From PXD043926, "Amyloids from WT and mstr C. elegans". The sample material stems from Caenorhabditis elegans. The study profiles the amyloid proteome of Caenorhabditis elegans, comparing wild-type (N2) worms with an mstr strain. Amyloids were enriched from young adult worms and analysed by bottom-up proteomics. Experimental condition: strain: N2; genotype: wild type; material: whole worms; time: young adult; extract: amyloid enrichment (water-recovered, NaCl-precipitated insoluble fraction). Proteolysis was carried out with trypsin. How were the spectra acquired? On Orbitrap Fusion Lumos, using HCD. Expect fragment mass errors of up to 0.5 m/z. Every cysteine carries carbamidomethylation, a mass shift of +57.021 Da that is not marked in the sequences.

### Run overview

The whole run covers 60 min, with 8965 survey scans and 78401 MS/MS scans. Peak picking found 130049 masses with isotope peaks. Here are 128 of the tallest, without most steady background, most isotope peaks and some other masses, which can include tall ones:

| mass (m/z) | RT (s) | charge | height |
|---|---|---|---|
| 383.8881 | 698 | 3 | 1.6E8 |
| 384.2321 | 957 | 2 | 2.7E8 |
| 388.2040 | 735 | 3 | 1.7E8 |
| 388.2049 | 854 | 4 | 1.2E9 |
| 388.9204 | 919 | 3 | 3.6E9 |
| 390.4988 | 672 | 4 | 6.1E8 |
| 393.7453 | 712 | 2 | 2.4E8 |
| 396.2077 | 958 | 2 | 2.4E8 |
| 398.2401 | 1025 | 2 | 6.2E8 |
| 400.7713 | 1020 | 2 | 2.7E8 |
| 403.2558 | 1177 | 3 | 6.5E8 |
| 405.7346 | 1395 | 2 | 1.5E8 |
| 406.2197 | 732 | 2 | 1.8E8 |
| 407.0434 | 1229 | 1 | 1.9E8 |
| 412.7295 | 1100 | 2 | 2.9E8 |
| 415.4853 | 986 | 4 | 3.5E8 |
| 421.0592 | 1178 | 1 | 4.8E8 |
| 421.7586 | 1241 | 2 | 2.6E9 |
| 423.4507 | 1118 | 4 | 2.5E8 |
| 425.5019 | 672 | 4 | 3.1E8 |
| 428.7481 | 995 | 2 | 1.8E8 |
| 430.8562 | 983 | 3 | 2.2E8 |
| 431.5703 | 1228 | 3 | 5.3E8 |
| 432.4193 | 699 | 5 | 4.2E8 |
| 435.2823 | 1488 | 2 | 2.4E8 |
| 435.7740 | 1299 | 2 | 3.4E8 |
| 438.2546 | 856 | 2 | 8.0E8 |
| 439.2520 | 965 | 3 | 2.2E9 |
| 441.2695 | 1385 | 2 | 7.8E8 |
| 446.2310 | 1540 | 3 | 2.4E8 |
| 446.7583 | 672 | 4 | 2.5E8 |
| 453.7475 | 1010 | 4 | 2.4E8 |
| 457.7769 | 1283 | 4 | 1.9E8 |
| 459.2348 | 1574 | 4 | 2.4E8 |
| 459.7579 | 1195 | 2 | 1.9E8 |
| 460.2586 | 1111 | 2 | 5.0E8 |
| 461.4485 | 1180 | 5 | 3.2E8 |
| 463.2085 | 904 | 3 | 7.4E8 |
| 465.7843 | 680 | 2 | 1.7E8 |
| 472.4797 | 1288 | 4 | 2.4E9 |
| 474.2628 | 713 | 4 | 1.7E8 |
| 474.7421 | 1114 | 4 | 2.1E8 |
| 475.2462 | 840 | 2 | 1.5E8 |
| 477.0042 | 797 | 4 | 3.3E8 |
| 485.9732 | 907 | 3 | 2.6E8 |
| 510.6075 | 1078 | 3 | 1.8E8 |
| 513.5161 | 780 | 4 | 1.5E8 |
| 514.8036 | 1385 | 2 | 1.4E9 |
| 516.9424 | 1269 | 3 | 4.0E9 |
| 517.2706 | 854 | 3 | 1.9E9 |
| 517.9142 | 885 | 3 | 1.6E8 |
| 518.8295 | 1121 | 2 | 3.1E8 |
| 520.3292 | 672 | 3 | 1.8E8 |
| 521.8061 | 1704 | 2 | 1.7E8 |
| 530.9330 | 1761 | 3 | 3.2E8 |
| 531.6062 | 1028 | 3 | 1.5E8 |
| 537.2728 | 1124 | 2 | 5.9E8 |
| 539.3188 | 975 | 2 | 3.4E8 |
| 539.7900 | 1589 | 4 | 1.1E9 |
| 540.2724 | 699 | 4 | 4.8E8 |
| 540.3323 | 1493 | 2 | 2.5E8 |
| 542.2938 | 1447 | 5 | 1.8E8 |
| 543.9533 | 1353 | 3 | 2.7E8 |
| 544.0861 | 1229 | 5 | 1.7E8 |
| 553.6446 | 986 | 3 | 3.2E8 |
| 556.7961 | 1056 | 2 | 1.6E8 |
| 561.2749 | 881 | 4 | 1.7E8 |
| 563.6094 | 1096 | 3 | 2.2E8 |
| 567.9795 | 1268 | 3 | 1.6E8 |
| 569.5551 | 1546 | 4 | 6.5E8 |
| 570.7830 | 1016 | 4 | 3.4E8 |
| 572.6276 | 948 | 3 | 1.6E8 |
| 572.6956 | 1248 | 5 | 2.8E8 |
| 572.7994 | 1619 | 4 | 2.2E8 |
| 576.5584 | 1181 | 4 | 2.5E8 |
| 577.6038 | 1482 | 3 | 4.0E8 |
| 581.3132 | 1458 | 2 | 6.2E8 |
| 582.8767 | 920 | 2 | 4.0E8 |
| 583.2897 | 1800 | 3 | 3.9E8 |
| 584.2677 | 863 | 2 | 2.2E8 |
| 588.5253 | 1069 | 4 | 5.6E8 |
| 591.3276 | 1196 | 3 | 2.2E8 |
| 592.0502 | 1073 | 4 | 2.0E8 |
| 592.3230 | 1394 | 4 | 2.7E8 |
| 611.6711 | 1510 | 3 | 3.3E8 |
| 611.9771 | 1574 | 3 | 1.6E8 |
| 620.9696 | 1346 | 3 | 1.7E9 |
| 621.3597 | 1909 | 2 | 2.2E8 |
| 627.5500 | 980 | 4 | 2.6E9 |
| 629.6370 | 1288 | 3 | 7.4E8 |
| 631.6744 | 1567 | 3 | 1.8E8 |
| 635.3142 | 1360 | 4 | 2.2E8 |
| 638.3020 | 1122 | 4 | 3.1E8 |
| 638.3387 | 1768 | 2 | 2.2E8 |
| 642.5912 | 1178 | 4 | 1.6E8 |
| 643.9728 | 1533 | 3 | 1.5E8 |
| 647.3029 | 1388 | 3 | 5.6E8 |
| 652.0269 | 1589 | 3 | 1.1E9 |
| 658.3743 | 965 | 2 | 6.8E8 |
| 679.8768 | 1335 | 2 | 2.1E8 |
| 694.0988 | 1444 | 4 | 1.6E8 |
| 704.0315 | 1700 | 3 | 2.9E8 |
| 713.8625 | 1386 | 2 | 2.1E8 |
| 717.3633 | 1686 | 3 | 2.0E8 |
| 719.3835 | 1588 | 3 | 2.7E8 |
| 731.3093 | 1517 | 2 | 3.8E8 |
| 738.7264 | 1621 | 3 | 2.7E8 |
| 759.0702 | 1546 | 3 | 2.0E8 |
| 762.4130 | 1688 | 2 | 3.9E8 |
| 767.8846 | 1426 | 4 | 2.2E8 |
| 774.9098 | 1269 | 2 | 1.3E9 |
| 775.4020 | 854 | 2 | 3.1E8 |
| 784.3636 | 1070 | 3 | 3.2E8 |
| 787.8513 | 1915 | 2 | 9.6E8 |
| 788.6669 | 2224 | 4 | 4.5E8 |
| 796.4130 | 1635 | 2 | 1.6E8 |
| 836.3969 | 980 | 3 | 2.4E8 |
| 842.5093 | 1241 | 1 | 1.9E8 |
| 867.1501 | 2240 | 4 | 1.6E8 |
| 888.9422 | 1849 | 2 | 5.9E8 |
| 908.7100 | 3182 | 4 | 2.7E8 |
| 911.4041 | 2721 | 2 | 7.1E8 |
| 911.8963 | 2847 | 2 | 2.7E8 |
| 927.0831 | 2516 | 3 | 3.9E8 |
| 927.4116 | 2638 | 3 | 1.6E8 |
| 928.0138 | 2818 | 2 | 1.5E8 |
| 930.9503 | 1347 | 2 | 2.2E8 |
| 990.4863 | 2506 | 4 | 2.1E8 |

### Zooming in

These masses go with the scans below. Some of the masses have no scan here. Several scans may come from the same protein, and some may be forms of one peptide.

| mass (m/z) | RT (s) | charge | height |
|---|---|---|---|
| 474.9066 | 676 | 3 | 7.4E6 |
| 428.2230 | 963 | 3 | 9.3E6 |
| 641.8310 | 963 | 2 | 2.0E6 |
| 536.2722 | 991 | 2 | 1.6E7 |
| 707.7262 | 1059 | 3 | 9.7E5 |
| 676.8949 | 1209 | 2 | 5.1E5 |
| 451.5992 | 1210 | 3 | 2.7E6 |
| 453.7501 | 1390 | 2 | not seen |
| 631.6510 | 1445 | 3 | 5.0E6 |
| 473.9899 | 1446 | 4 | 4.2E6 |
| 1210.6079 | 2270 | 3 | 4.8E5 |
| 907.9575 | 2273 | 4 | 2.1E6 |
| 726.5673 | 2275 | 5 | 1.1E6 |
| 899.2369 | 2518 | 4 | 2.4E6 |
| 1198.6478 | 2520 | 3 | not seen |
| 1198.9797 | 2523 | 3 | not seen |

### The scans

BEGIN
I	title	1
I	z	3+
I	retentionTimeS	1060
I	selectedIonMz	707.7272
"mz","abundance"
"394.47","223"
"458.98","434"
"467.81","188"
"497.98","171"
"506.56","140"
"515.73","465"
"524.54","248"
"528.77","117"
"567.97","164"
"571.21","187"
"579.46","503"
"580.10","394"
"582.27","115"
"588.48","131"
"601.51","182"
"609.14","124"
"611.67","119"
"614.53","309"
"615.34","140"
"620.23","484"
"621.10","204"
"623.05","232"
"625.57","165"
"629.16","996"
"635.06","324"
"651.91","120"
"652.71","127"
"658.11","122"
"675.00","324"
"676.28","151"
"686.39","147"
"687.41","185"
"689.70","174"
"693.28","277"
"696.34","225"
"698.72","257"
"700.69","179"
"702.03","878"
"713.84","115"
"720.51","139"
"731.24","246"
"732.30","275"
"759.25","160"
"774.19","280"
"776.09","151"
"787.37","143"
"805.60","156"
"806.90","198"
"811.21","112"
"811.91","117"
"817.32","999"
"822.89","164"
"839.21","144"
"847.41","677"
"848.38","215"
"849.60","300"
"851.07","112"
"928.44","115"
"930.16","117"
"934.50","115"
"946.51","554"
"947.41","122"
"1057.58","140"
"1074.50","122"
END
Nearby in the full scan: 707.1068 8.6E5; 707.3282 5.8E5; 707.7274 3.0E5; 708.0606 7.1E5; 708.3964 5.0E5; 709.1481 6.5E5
Suggested sequence: QKKAHLVEIQVN[+0.9840]GGTIEQK, probability 85%; or anything else, probability 15%
Protein: Large ribosomal subunit protein uL3 (rpl-3, P50880)
Fragment ions:
- 702.03: p-H2O^3
- 847.41: y8
- 946.51: y9
- 732.30: y7
- 524.54: b9^2
- 848.38: y8 13C
- 467.81: b8^2
- 805.60: b7
- 787.37: b7-H2O
- 588.48: b10^2
- 947.41: y9 13C
- 1074.50: y10
- 934.50: b8

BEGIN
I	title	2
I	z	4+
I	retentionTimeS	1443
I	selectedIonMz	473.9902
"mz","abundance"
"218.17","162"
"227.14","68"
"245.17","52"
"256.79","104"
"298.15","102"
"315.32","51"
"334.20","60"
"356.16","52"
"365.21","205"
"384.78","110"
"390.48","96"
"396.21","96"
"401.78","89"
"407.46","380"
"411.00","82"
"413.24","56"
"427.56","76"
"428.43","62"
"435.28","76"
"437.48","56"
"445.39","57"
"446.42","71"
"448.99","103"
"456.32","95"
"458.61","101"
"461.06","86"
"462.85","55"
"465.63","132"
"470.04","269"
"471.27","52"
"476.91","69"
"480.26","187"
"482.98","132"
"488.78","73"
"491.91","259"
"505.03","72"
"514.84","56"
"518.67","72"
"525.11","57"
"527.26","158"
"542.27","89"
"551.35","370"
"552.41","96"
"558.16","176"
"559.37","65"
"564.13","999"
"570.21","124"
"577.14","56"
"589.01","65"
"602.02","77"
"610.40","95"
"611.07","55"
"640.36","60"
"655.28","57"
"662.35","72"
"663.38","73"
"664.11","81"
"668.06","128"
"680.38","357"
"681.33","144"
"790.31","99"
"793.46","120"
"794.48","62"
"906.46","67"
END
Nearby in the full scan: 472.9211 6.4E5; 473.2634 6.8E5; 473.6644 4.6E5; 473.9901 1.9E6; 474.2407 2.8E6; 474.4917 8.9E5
Suggested sequence: WQDEDGKKLIEADFAK, probability 99%
Protein: Large ribosomal subunit protein uL3 (rpl-3, P50880)
Fragment ions:
- 407.46: y11^3
- 551.35: y5
- 680.38: y6
- 365.21: y3
- 480.26: y4
- 218.17: y2
- 527.26: y14^3
- 681.33: y6 13C
- 668.06: y12^2
- 793.46: y7
- 298.15: b2-NH3
- 790.31: y14^2
- 552.41: y5 13C
- 610.40: y11^2
- 662.35: y6-H2O
- 906.46: y8
- 794.48: y7 13C
- 413.24: b3-NH3
- 315.32: b2

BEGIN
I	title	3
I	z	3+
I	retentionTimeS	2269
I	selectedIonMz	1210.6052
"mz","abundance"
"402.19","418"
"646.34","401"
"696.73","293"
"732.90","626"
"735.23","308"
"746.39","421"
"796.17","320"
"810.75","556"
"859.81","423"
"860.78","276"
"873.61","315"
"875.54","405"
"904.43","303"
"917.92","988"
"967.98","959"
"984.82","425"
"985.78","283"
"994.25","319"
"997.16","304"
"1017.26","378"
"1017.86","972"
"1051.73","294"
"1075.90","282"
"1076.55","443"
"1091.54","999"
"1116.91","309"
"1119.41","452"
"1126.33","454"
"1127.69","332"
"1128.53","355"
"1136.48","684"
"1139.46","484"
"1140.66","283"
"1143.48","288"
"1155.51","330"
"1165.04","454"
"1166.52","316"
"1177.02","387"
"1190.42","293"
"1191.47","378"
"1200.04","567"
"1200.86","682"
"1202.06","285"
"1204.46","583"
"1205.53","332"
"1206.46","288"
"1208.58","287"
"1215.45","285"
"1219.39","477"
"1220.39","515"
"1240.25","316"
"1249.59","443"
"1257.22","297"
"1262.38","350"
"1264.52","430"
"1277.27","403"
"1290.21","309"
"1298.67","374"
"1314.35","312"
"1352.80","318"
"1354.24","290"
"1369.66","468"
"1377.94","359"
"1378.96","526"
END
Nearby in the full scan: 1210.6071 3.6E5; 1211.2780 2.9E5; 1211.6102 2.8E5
Suggested sequence: VDWAREHLEKQVQVDTVFAQDEMIDTIGVTR with an M+1 precursor, probability 70%; or VDWAREHLEKQVQ[+0.9840]VDTVFAQDEMIDTIGVTR, probability 10%; or anything else, probability 20%
Protein: Large ribosomal subunit protein uL3 (rpl-3, P50880)
Fragment ions (best match):
- 1091.54: b18^2
- 917.92: b15^2
- 1017.86: b17^2
- 967.98: b16^2
- 1136.48: b9
- 1204.46: p-H2O^3
- 1249.59: y11
- 1264.52: b10
- 746.39: b12^2
- 646.34: y6
- 696.73: b11^2
- 1190.42: b20^2

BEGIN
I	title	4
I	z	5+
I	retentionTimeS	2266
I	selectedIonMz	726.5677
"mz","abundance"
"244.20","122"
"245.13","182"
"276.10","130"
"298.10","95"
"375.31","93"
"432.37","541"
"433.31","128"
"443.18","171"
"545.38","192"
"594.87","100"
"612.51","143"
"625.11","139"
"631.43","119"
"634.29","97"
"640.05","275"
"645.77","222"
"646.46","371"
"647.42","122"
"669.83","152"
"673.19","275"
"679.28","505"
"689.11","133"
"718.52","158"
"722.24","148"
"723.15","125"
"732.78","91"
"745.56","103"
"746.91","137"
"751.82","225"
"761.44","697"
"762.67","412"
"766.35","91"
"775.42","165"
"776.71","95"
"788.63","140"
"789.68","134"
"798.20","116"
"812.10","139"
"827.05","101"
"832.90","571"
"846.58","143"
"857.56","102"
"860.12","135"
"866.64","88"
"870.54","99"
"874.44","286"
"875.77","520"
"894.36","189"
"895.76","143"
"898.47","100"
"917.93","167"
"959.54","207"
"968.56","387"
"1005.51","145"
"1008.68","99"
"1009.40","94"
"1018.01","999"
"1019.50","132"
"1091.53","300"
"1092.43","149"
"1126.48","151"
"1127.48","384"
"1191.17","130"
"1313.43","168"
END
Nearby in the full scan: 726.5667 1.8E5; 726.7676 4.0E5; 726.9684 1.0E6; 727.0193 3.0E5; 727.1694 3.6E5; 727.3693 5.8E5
Suggested sequence: VDWAREHLEKQVQVDTVFAQDEMIDTIGVTR, probability 99%
Protein: Large ribosomal subunit protein uL3 (rpl-3, P50880)
Fragment ions:
- 1018.01: b17^2
- 761.44: y7
- 832.90: b21^3
- 432.37: y4
- 875.77: b22^3
- 646.46: y6
- 1091.53: b18^2
- 874.44: y8
- 545.38: y5
- 894.36: b7
- 917.93: b15^2
- 1126.48: b19^2
- 1005.51: y9 or y18^2
- 860.12: b14^2
- 276.10: y2
- 433.31: y4 13C
- 647.42: y6 13C
- 857.56: y8-NH3
- 898.47: y16^2
- 1008.68: b17-H2O^2
- 375.31: y3

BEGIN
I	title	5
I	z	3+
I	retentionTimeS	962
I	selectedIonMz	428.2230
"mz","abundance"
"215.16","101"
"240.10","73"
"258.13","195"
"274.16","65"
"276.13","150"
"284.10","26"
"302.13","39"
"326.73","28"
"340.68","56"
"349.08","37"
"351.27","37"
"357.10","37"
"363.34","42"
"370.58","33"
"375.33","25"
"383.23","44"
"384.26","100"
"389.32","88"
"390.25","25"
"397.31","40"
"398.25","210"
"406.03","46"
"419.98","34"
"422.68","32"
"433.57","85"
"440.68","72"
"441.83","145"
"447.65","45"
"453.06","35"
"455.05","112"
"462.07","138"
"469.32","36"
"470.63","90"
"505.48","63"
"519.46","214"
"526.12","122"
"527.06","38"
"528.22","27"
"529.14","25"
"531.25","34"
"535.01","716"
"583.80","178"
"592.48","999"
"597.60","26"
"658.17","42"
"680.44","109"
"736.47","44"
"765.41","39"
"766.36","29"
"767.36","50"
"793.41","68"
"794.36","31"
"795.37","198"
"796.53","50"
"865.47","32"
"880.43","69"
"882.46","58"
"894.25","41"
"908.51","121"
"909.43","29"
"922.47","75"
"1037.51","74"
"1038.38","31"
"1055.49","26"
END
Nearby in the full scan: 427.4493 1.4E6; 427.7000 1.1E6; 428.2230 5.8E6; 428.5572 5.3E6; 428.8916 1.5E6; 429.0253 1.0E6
Suggested sequence: VDWAREHLEK, probability 99%
Protein: Large ribosomal subunit protein uL3 (rpl-3, P50880)
Fragment ions:
- 592.48: y9^2
- 535.01: y8^2
- 258.13: y2-H2O
- 276.13: y2
- 441.83: y7^2
- 526.12: y4 or y8-H2O^2
- 215.16: b2
- 389.32: y3
- 882.46: y7
- 383.23: b3-H2O
- 390.25: y3 13C

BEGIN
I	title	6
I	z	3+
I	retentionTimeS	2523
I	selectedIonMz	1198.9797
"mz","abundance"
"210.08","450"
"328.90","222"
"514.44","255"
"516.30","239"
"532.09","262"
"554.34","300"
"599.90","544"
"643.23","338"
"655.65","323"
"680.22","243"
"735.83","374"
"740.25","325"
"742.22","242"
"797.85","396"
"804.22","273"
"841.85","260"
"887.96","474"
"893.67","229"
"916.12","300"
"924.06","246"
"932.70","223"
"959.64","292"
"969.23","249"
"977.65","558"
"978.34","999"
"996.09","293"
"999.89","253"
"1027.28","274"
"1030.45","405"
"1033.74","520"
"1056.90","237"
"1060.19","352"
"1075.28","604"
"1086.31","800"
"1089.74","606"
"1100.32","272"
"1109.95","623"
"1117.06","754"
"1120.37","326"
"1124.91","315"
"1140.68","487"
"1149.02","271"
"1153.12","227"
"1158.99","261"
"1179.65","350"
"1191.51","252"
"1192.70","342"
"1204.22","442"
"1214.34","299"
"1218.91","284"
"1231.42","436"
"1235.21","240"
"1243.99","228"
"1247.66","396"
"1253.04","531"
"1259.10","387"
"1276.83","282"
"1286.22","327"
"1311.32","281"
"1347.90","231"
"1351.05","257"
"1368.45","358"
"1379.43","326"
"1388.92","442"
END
Suggested sequence: VNKKEVVEAVTIVETPPMVIAGVTGYVDTPQGPR with an M+1 precursor, probability 45%; or anything else, probability 55%
Protein: Large ribosomal subunit protein uL3 (rpl-3, P50880), if the peptide is right
Fragment ions:
- 978.34: y19^2
- 1253.04: b24^2
- 1140.68: b33^3
- 1179.65: b11-H2O
- 1192.70: p-H2O^3
- 1124.91: b21^2
- 554.34: y5
- 969.23: y19-H2O^2
- 1153.12: b22^2

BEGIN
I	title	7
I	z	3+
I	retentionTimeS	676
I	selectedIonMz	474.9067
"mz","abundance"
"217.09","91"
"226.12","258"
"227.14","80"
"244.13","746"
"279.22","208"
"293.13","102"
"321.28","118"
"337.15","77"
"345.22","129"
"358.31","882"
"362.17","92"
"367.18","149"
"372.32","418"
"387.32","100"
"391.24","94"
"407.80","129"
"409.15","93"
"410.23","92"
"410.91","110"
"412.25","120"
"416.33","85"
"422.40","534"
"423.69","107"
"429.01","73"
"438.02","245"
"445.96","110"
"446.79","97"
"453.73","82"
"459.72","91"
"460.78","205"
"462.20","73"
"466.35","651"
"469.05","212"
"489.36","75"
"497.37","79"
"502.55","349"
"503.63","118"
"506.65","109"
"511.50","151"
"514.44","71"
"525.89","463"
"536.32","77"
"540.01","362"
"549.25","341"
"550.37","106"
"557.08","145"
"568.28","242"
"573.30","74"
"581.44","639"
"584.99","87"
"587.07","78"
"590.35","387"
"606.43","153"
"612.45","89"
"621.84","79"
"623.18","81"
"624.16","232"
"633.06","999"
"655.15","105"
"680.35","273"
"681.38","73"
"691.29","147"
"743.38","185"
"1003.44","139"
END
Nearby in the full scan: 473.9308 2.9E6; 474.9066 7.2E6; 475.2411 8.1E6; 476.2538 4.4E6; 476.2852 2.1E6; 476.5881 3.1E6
Suggested sequence: SAPRHGHMGFTPK, probability 99%
Protein: Large ribosomal subunit protein uL3 (rpl-3, P50880)
Fragment ions:
- 633.06: y11^2
- 244.13: y2
- 466.35: b9^2
- 581.44: b11-H2O^2
- 422.40: y11^3
- 372.32: b7^2
- 590.35: b11^2
- 540.01: b10^2
- 549.25: y5 or b5
- 680.35: y6
- 226.12: y2-H2O
- 438.02: y8^2 or b8^2
- 469.05: p-H2O^3
- 743.38: b7
- 606.43: b6
- 345.22: y3
- 412.25: b4
- 409.15: y7^2
- 497.37: y9-H2O^2
- 681.38: y6 13C

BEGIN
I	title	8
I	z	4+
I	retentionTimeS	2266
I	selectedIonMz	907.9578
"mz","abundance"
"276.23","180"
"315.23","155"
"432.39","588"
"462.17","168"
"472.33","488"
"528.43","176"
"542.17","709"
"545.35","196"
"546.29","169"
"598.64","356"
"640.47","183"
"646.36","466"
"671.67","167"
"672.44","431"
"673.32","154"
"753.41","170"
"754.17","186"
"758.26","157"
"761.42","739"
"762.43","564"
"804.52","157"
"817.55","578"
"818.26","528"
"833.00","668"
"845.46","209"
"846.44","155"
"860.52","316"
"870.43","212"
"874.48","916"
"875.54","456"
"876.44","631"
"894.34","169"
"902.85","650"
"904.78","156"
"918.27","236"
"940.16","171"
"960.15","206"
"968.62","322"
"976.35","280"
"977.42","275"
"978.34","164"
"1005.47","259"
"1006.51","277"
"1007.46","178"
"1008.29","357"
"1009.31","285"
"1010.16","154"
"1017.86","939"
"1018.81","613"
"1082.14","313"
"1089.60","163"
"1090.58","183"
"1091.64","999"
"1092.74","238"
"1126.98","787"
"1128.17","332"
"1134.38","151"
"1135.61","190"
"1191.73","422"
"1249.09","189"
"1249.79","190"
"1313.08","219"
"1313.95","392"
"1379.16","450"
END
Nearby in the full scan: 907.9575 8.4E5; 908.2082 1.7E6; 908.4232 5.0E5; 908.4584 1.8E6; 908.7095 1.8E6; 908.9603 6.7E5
Same neutral mass as scan 4, at another charge and at about the same time. The peaks in common include that scan's b17^2, b19^2, y2, y4, y5, y6, y7 and y8.
Suggested sequence: VDWAREHLEKQVQVDTVFAQDEMIDTIGVTR, probability 99%
Protein: Large ribosomal subunit protein uL3 (rpl-3, P50880)
Fragment ions:
- 1017.86: b17^2
- 874.48: y8
- 1126.98: b19^2
- 761.42: y7
- 876.44: b7-H2O
- 432.39: y4
- 472.33: b4
- 646.36: y6
- 875.54: y8 13C
- 1082.14: b18-H2O^2
- 1005.47: y9 or y18^2
- 1313.08: b22^2
- 545.35: y5
- 276.23: y2
- 894.34: b7

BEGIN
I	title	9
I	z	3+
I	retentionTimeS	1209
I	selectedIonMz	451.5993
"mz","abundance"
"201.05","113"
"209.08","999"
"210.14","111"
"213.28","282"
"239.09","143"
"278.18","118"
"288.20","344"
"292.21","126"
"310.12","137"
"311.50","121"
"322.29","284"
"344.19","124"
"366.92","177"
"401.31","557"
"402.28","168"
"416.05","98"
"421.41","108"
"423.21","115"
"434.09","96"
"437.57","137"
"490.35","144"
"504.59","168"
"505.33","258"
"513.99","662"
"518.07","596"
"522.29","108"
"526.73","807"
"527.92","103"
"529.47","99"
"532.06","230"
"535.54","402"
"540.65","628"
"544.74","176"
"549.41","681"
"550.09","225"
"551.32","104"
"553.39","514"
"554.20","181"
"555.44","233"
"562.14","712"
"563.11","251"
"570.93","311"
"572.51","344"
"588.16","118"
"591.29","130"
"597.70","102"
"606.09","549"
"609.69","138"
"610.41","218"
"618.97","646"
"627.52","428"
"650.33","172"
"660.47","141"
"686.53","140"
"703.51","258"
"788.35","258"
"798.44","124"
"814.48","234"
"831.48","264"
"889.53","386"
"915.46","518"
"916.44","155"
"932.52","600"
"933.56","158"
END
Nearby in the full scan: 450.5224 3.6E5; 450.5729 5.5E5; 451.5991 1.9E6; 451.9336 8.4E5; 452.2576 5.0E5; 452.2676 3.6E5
Suggested sequence: VIAHTQMK[+43.0058]ILR, probability 90%
Protein: Large ribosomal subunit protein uL3 (rpl-3, P50880)
Fragment ions:
- 932.52: y7
- 401.31: y3
- 627.52: y10^2
- 535.54: y8^2
- 288.20: y2
- 572.51: y4
- 570.93: y9^2
- 213.28: b2
- 831.48: y6
- 703.51: y5
- 814.48: y6-NH3
- 650.33: b6
- 402.28: y3 13C
- 933.56: y7 13C
- 421.41: b4
- 522.29: b5

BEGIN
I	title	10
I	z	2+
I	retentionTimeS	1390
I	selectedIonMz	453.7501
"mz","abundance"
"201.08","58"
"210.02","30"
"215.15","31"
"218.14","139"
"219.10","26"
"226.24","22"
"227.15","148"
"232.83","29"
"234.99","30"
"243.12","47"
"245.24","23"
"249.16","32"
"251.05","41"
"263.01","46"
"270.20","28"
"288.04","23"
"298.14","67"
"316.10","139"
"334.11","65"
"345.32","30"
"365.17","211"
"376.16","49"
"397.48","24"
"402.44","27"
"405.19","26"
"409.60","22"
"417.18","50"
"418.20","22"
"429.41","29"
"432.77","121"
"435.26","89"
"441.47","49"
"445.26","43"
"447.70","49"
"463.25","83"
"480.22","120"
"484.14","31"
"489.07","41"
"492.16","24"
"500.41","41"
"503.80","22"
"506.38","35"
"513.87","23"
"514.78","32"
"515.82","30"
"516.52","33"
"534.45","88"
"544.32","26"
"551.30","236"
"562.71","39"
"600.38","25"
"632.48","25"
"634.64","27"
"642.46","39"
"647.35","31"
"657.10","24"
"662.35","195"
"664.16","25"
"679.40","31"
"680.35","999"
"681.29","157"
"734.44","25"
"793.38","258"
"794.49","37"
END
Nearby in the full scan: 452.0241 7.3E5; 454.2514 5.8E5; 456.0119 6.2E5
Against scan 2, the neutral mass is about 986.45 Da lighter. The peaks in common include scan 2's y2, y3, y4, y5, y6 and y7.
Suggested sequence: LIEADFAK, probability 99%
Protein: Large ribosomal subunit protein uL3 (rpl-3, P50880)
Fragment ions:
- 680.35: y6
- 793.38: y7
- 551.30: y5
- 365.17: y3
- 662.35: y6-H2O
- 681.29: y6 13C
- 227.15: b2
- 218.14: y2
- 480.22: y4
- 463.25: y4-NH3
- 201.08: y2-NH3
- 794.49: y7 13C

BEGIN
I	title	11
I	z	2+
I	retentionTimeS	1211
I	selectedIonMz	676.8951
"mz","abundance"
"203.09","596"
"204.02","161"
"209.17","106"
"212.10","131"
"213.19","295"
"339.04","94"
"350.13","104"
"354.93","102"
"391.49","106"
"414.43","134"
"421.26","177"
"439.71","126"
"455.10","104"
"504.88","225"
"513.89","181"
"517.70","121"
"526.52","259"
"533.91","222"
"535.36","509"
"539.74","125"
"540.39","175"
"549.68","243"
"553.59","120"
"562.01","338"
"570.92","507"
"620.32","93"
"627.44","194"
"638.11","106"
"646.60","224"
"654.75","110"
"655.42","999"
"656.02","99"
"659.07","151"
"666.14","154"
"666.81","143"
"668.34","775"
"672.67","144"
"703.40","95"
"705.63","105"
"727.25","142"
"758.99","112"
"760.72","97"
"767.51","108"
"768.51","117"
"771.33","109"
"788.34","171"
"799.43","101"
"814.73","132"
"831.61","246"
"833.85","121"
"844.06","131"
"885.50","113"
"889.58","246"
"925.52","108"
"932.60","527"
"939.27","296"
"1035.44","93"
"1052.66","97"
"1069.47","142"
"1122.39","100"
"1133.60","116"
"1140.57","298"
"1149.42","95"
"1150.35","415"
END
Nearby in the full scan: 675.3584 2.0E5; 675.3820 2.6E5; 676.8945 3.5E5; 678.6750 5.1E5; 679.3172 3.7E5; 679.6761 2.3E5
Same neutral mass as scan 9, in a different charge state and at about the same time. Recurring here: scan 9's b2, b4, y5, y6, y7, y8^2, y9^2 and y10^2.
Suggested sequence: VIAHTQMK[+43.0058]ILR, probability 80%; or anything else, probability 20%
Protein: Large ribosomal subunit protein uL3 (rpl-3, P50880), if the peptide is right
Fragment ions:
- 668.34: p-H2O^2
- 932.60: y7
- 535.36: y8^2
- 570.92: y9^2
- 562.01: y9-H2O^2
- 1140.57: y9
- 213.19: b2
- 831.61: y6
- 627.44: y10^2
- 421.26: b4
- 1069.47: y8
- 703.40: y5

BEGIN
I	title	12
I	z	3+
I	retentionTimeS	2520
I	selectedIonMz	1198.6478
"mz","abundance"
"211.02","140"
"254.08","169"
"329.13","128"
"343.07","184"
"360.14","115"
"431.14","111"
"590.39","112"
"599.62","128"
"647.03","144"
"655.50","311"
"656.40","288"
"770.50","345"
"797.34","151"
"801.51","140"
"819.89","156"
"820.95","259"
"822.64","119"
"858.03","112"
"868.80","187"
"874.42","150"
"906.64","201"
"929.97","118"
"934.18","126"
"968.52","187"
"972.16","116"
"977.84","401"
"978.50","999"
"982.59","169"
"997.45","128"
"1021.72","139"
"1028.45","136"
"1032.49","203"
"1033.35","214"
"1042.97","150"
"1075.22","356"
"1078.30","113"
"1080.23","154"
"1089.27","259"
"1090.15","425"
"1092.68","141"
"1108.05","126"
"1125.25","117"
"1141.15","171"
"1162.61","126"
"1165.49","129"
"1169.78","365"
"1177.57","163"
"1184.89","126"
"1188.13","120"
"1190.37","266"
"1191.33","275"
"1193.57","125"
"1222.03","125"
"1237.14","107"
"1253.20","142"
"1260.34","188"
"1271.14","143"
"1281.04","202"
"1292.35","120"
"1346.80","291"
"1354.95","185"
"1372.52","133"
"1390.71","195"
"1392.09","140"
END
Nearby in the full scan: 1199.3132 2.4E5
Suggested sequence: VNKKEVVEAVTIVETPPMVIAGVTGYVDTPQGPR, probability 90%
Protein: Large ribosomal subunit protein uL3 (rpl-3, P50880)
Fragment ions:
- 978.50: y19^2
- 1169.78: a11
- 770.50: y7
- 655.50: y6
- 1346.80: y13
- 1089.27: b20^2
- 1032.49: y9
- 1080.23: b20-H2O^2
- 797.34: b7
- 1253.20: b24^2
- 1028.45: y20^2
- 997.45: b9
- 599.62: b11^2 or b5
- 329.13: y3
- 929.97: y18^2

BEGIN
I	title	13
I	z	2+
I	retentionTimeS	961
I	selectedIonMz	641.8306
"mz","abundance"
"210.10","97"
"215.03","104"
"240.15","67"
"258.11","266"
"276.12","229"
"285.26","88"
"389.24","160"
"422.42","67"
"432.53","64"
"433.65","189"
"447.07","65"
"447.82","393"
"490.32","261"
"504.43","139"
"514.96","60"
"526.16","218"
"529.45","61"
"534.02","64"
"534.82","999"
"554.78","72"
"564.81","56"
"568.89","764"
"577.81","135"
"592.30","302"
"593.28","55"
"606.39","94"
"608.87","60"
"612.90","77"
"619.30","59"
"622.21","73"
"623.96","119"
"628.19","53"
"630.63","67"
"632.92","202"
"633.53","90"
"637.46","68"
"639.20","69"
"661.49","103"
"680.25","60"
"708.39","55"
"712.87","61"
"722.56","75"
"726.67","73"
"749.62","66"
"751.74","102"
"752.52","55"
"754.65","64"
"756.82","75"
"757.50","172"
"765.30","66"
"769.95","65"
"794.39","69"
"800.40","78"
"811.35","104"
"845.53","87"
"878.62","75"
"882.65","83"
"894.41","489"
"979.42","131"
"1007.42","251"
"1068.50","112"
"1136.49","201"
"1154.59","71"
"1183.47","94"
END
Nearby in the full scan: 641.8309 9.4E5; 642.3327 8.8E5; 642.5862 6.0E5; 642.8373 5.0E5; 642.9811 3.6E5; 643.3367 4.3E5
Same neutral mass as scan 5, in a different charge state and at about the same time. Recurring here: that scan's b2, y2, y3, y8^2 and y9^2.
Suggested sequence: VDWAREHLEK, probability 99%
Protein: Large ribosomal subunit protein uL3 (rpl-3, P50880)
Fragment ions:
- 534.82: y8^2
- 568.89: b9^2
- 894.41: b7
- 447.82: b7^2
- 592.30: y9^2
- 258.11: y2-H2O
- 1007.42: b8
- 276.12: y2
- 526.16: y4
- 632.92: p-H2O^2
- 1136.49: b9
- 389.24: y3
- 504.43: b8^2
- 979.42: a8
- 1068.50: y8
- 811.35: y6
- 215.03: b2
- 1183.47: y9
- 794.39: y6-NH3
- 628.19: b5

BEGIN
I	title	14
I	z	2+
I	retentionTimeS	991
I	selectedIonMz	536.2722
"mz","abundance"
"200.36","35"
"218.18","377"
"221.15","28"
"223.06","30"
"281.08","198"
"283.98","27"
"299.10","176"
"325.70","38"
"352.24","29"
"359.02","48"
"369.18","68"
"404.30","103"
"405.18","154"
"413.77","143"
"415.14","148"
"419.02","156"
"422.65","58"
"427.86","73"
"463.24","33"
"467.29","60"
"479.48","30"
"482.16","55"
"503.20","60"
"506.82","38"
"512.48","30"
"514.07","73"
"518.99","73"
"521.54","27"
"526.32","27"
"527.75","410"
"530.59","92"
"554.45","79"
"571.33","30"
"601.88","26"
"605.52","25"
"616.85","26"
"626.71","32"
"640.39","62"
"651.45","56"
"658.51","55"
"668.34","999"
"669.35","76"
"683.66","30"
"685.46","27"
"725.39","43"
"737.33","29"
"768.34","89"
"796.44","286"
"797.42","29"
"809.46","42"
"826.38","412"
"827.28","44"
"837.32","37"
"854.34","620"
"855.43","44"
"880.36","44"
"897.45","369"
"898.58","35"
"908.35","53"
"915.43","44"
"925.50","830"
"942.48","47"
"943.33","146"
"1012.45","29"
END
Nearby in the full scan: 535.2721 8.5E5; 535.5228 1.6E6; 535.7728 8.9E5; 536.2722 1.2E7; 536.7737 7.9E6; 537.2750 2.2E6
Suggested sequence: RFYSNWAK, probability 99%
Protein: Large ribosomal subunit protein uL3 (rpl-3, P50880)
Fragment ions:
- 668.34: b5
- 925.50: b7
- 854.34: b6
- 826.38: a6
- 527.75: p-H2O^2
- 218.18: y2
- 897.45: a7 or y7-H2O
- 404.30: y3
- 768.34: y6
- 669.35: b5 13C
- 640.39: a5
- 467.29: b3
- 908.35: b7-NH3
- 915.43: y7
- 855.43: b6 13C
- 837.32: b6-NH3
- 526.32: a4

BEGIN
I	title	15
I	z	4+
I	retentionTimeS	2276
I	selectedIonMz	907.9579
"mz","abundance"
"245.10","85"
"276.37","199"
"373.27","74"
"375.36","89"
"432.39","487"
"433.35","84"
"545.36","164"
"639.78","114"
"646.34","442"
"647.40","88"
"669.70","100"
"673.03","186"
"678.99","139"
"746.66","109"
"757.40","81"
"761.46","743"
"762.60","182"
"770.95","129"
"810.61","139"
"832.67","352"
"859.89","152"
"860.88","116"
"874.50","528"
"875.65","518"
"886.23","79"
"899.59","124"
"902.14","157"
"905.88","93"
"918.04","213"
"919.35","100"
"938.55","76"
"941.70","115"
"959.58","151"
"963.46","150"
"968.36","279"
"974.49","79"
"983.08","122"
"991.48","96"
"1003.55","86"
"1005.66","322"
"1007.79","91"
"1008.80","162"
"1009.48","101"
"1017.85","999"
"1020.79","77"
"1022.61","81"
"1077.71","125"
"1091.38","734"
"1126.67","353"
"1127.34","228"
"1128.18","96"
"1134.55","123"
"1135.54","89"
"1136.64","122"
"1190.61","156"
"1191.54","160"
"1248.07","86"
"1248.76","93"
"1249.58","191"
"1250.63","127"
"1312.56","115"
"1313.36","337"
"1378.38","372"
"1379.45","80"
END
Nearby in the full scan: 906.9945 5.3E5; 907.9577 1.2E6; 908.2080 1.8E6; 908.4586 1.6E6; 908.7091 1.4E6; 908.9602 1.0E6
Same neutral mass as scan 4, at another charge and at about the same time. Recurring here: that scan's b21^3, y2, y3, y4, y5, y6, y7 and y8.
Suggested sequence: VDWAREHLEKQVQVDTVFAQDEMIDTIGVTR, probability 99%
Protein: Large ribosomal subunit protein uL3 (rpl-3, P50880)
Fragment ions:
- 1017.85: b17^2
- 761.46: y7
- 1091.38: b18^2
- 874.50: y8
- 432.39: y4
- 646.34: y6
- 1378.38: b23^2
- 1126.67: b19^2
- 832.67: b21^3
- 1005.66: y9 or y18^2
- 968.36: b16^2
- 276.37: y2
- 1249.58: y11
- 762.60: y7 13C
- 545.36: y5
- 1008.80: b17-H2O^2
- 1190.61: b20^2
- 859.89: b14^2
- 678.99: b17^3
- 810.61: b13^2
- 1250.63: y11 13C
- 1134.55: y10
- 1136.64: b9
- 1312.56: b22^2
- 746.66: b12^2
- 919.35: b23^3
- 1135.54: y10 13C
- 375.36: y3
- 647.40: y6 13C
- 1248.07: b21^2
- 433.35: y4 13C
- 757.40: b6
- 373.27: a3

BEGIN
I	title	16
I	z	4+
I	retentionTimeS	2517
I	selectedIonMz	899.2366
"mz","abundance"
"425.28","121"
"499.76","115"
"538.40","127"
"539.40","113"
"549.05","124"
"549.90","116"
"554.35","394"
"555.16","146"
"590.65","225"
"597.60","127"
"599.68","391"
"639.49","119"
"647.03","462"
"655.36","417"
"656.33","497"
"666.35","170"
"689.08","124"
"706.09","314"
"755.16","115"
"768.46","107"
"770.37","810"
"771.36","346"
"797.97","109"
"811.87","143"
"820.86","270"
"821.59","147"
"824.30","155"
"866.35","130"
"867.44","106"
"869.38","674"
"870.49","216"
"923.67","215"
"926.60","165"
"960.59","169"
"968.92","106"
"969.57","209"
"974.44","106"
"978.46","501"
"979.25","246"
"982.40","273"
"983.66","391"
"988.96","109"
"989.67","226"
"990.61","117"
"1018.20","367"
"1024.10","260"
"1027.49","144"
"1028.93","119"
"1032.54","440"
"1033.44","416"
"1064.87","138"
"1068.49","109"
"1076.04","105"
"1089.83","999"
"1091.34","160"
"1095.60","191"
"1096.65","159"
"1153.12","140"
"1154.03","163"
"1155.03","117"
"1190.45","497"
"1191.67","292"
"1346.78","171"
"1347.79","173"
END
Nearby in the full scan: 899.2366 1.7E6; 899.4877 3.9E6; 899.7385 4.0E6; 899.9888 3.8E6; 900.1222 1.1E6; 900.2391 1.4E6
The same neutral mass as scan 12, at another charge and at about the same time. Recurring here: scan 12's y6, y7, y9, y13, y19^2 and y20^2.
Suggested sequence: VNKKEVVEAVTIVETPPMVIAGVTGYVDTPQGPR, probability 99%
Protein: Large ribosomal subunit protein uL3 (rpl-3, P50880)
Fragment ions:
- 770.37: y7
- 869.38: y8
- 978.46: y19^2
- 1190.45: y11
- 1032.54: y9
- 655.36: y6
- 554.35: y5
- 599.68: b11^2
- 771.36: y7 13C
- 870.49: y8 13C
- 1347.79: y13 13C
- 1346.78: y13
- 926.60: b8
- 555.16: y5 13C
- 1153.12: b22^2
- 549.05: b10^2
- 1028.93: y20^2

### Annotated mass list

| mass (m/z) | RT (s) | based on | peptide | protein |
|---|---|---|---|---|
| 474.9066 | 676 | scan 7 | SAPRHGHMGFTPK | rpl-3 |
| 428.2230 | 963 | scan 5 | VDWAREHLEK | rpl-3 |
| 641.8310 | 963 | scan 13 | VDWAREHLEK | rpl-3 |
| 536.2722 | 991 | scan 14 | RFYSNWAK | rpl-3 |
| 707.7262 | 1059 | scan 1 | QKKAHLVEIQVN[+0.9840]GGTIEQK | rpl-3 |
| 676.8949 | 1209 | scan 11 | VIAHTQMK[+43.0058]ILR (uncertain) | rpl-3, if the peptide is right |
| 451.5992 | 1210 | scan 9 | VIAHTQMK[+43.0058]ILR | rpl-3 |
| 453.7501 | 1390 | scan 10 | LIEADFAK | rpl-3 |
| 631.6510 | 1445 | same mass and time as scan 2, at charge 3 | WQDEDGKKLIEADFAK | rpl-3 |
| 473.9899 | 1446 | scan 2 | WQDEDGKKLIEADFAK | rpl-3 |
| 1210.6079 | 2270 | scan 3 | VDWAREHLEKQVQVDTVFAQDEMIDTIGVTR with an M+1 precursor (uncertain) | rpl-3 |
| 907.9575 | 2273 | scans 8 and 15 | VDWAREHLEKQVQVDTVFAQDEMIDTIGVTR | rpl-3 |
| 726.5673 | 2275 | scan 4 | VDWAREHLEKQVQVDTVFAQDEMIDTIGVTR | rpl-3 |
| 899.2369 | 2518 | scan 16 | VNKKEVVEAVTIVETPPMVIAGVTGYVDTPQGPR | rpl-3 |
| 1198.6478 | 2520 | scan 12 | VNKKEVVEAVTIVETPPMVIAGVTGYVDTPQGPR | rpl-3 |
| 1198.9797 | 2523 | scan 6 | VNKKEVVEAVTIVETPPMVIAGVTGYVDTPQGPR with an M+1 precursor (only a guess) | rpl-3, if the peptide is right |

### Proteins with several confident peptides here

- Scans 1, 2, 3, 4, 5, 7, 8, 9, 10, 12, 13, 14, 15 and 16: 9 peptides of Large ribosomal subunit protein uL3 (rpl-3, P50880). These scans cover residues 7-19, 67-100, 117-124, 137-152, 162-172 and 175-224 of its 401 residues. Scans 6 and 11 may belong here too.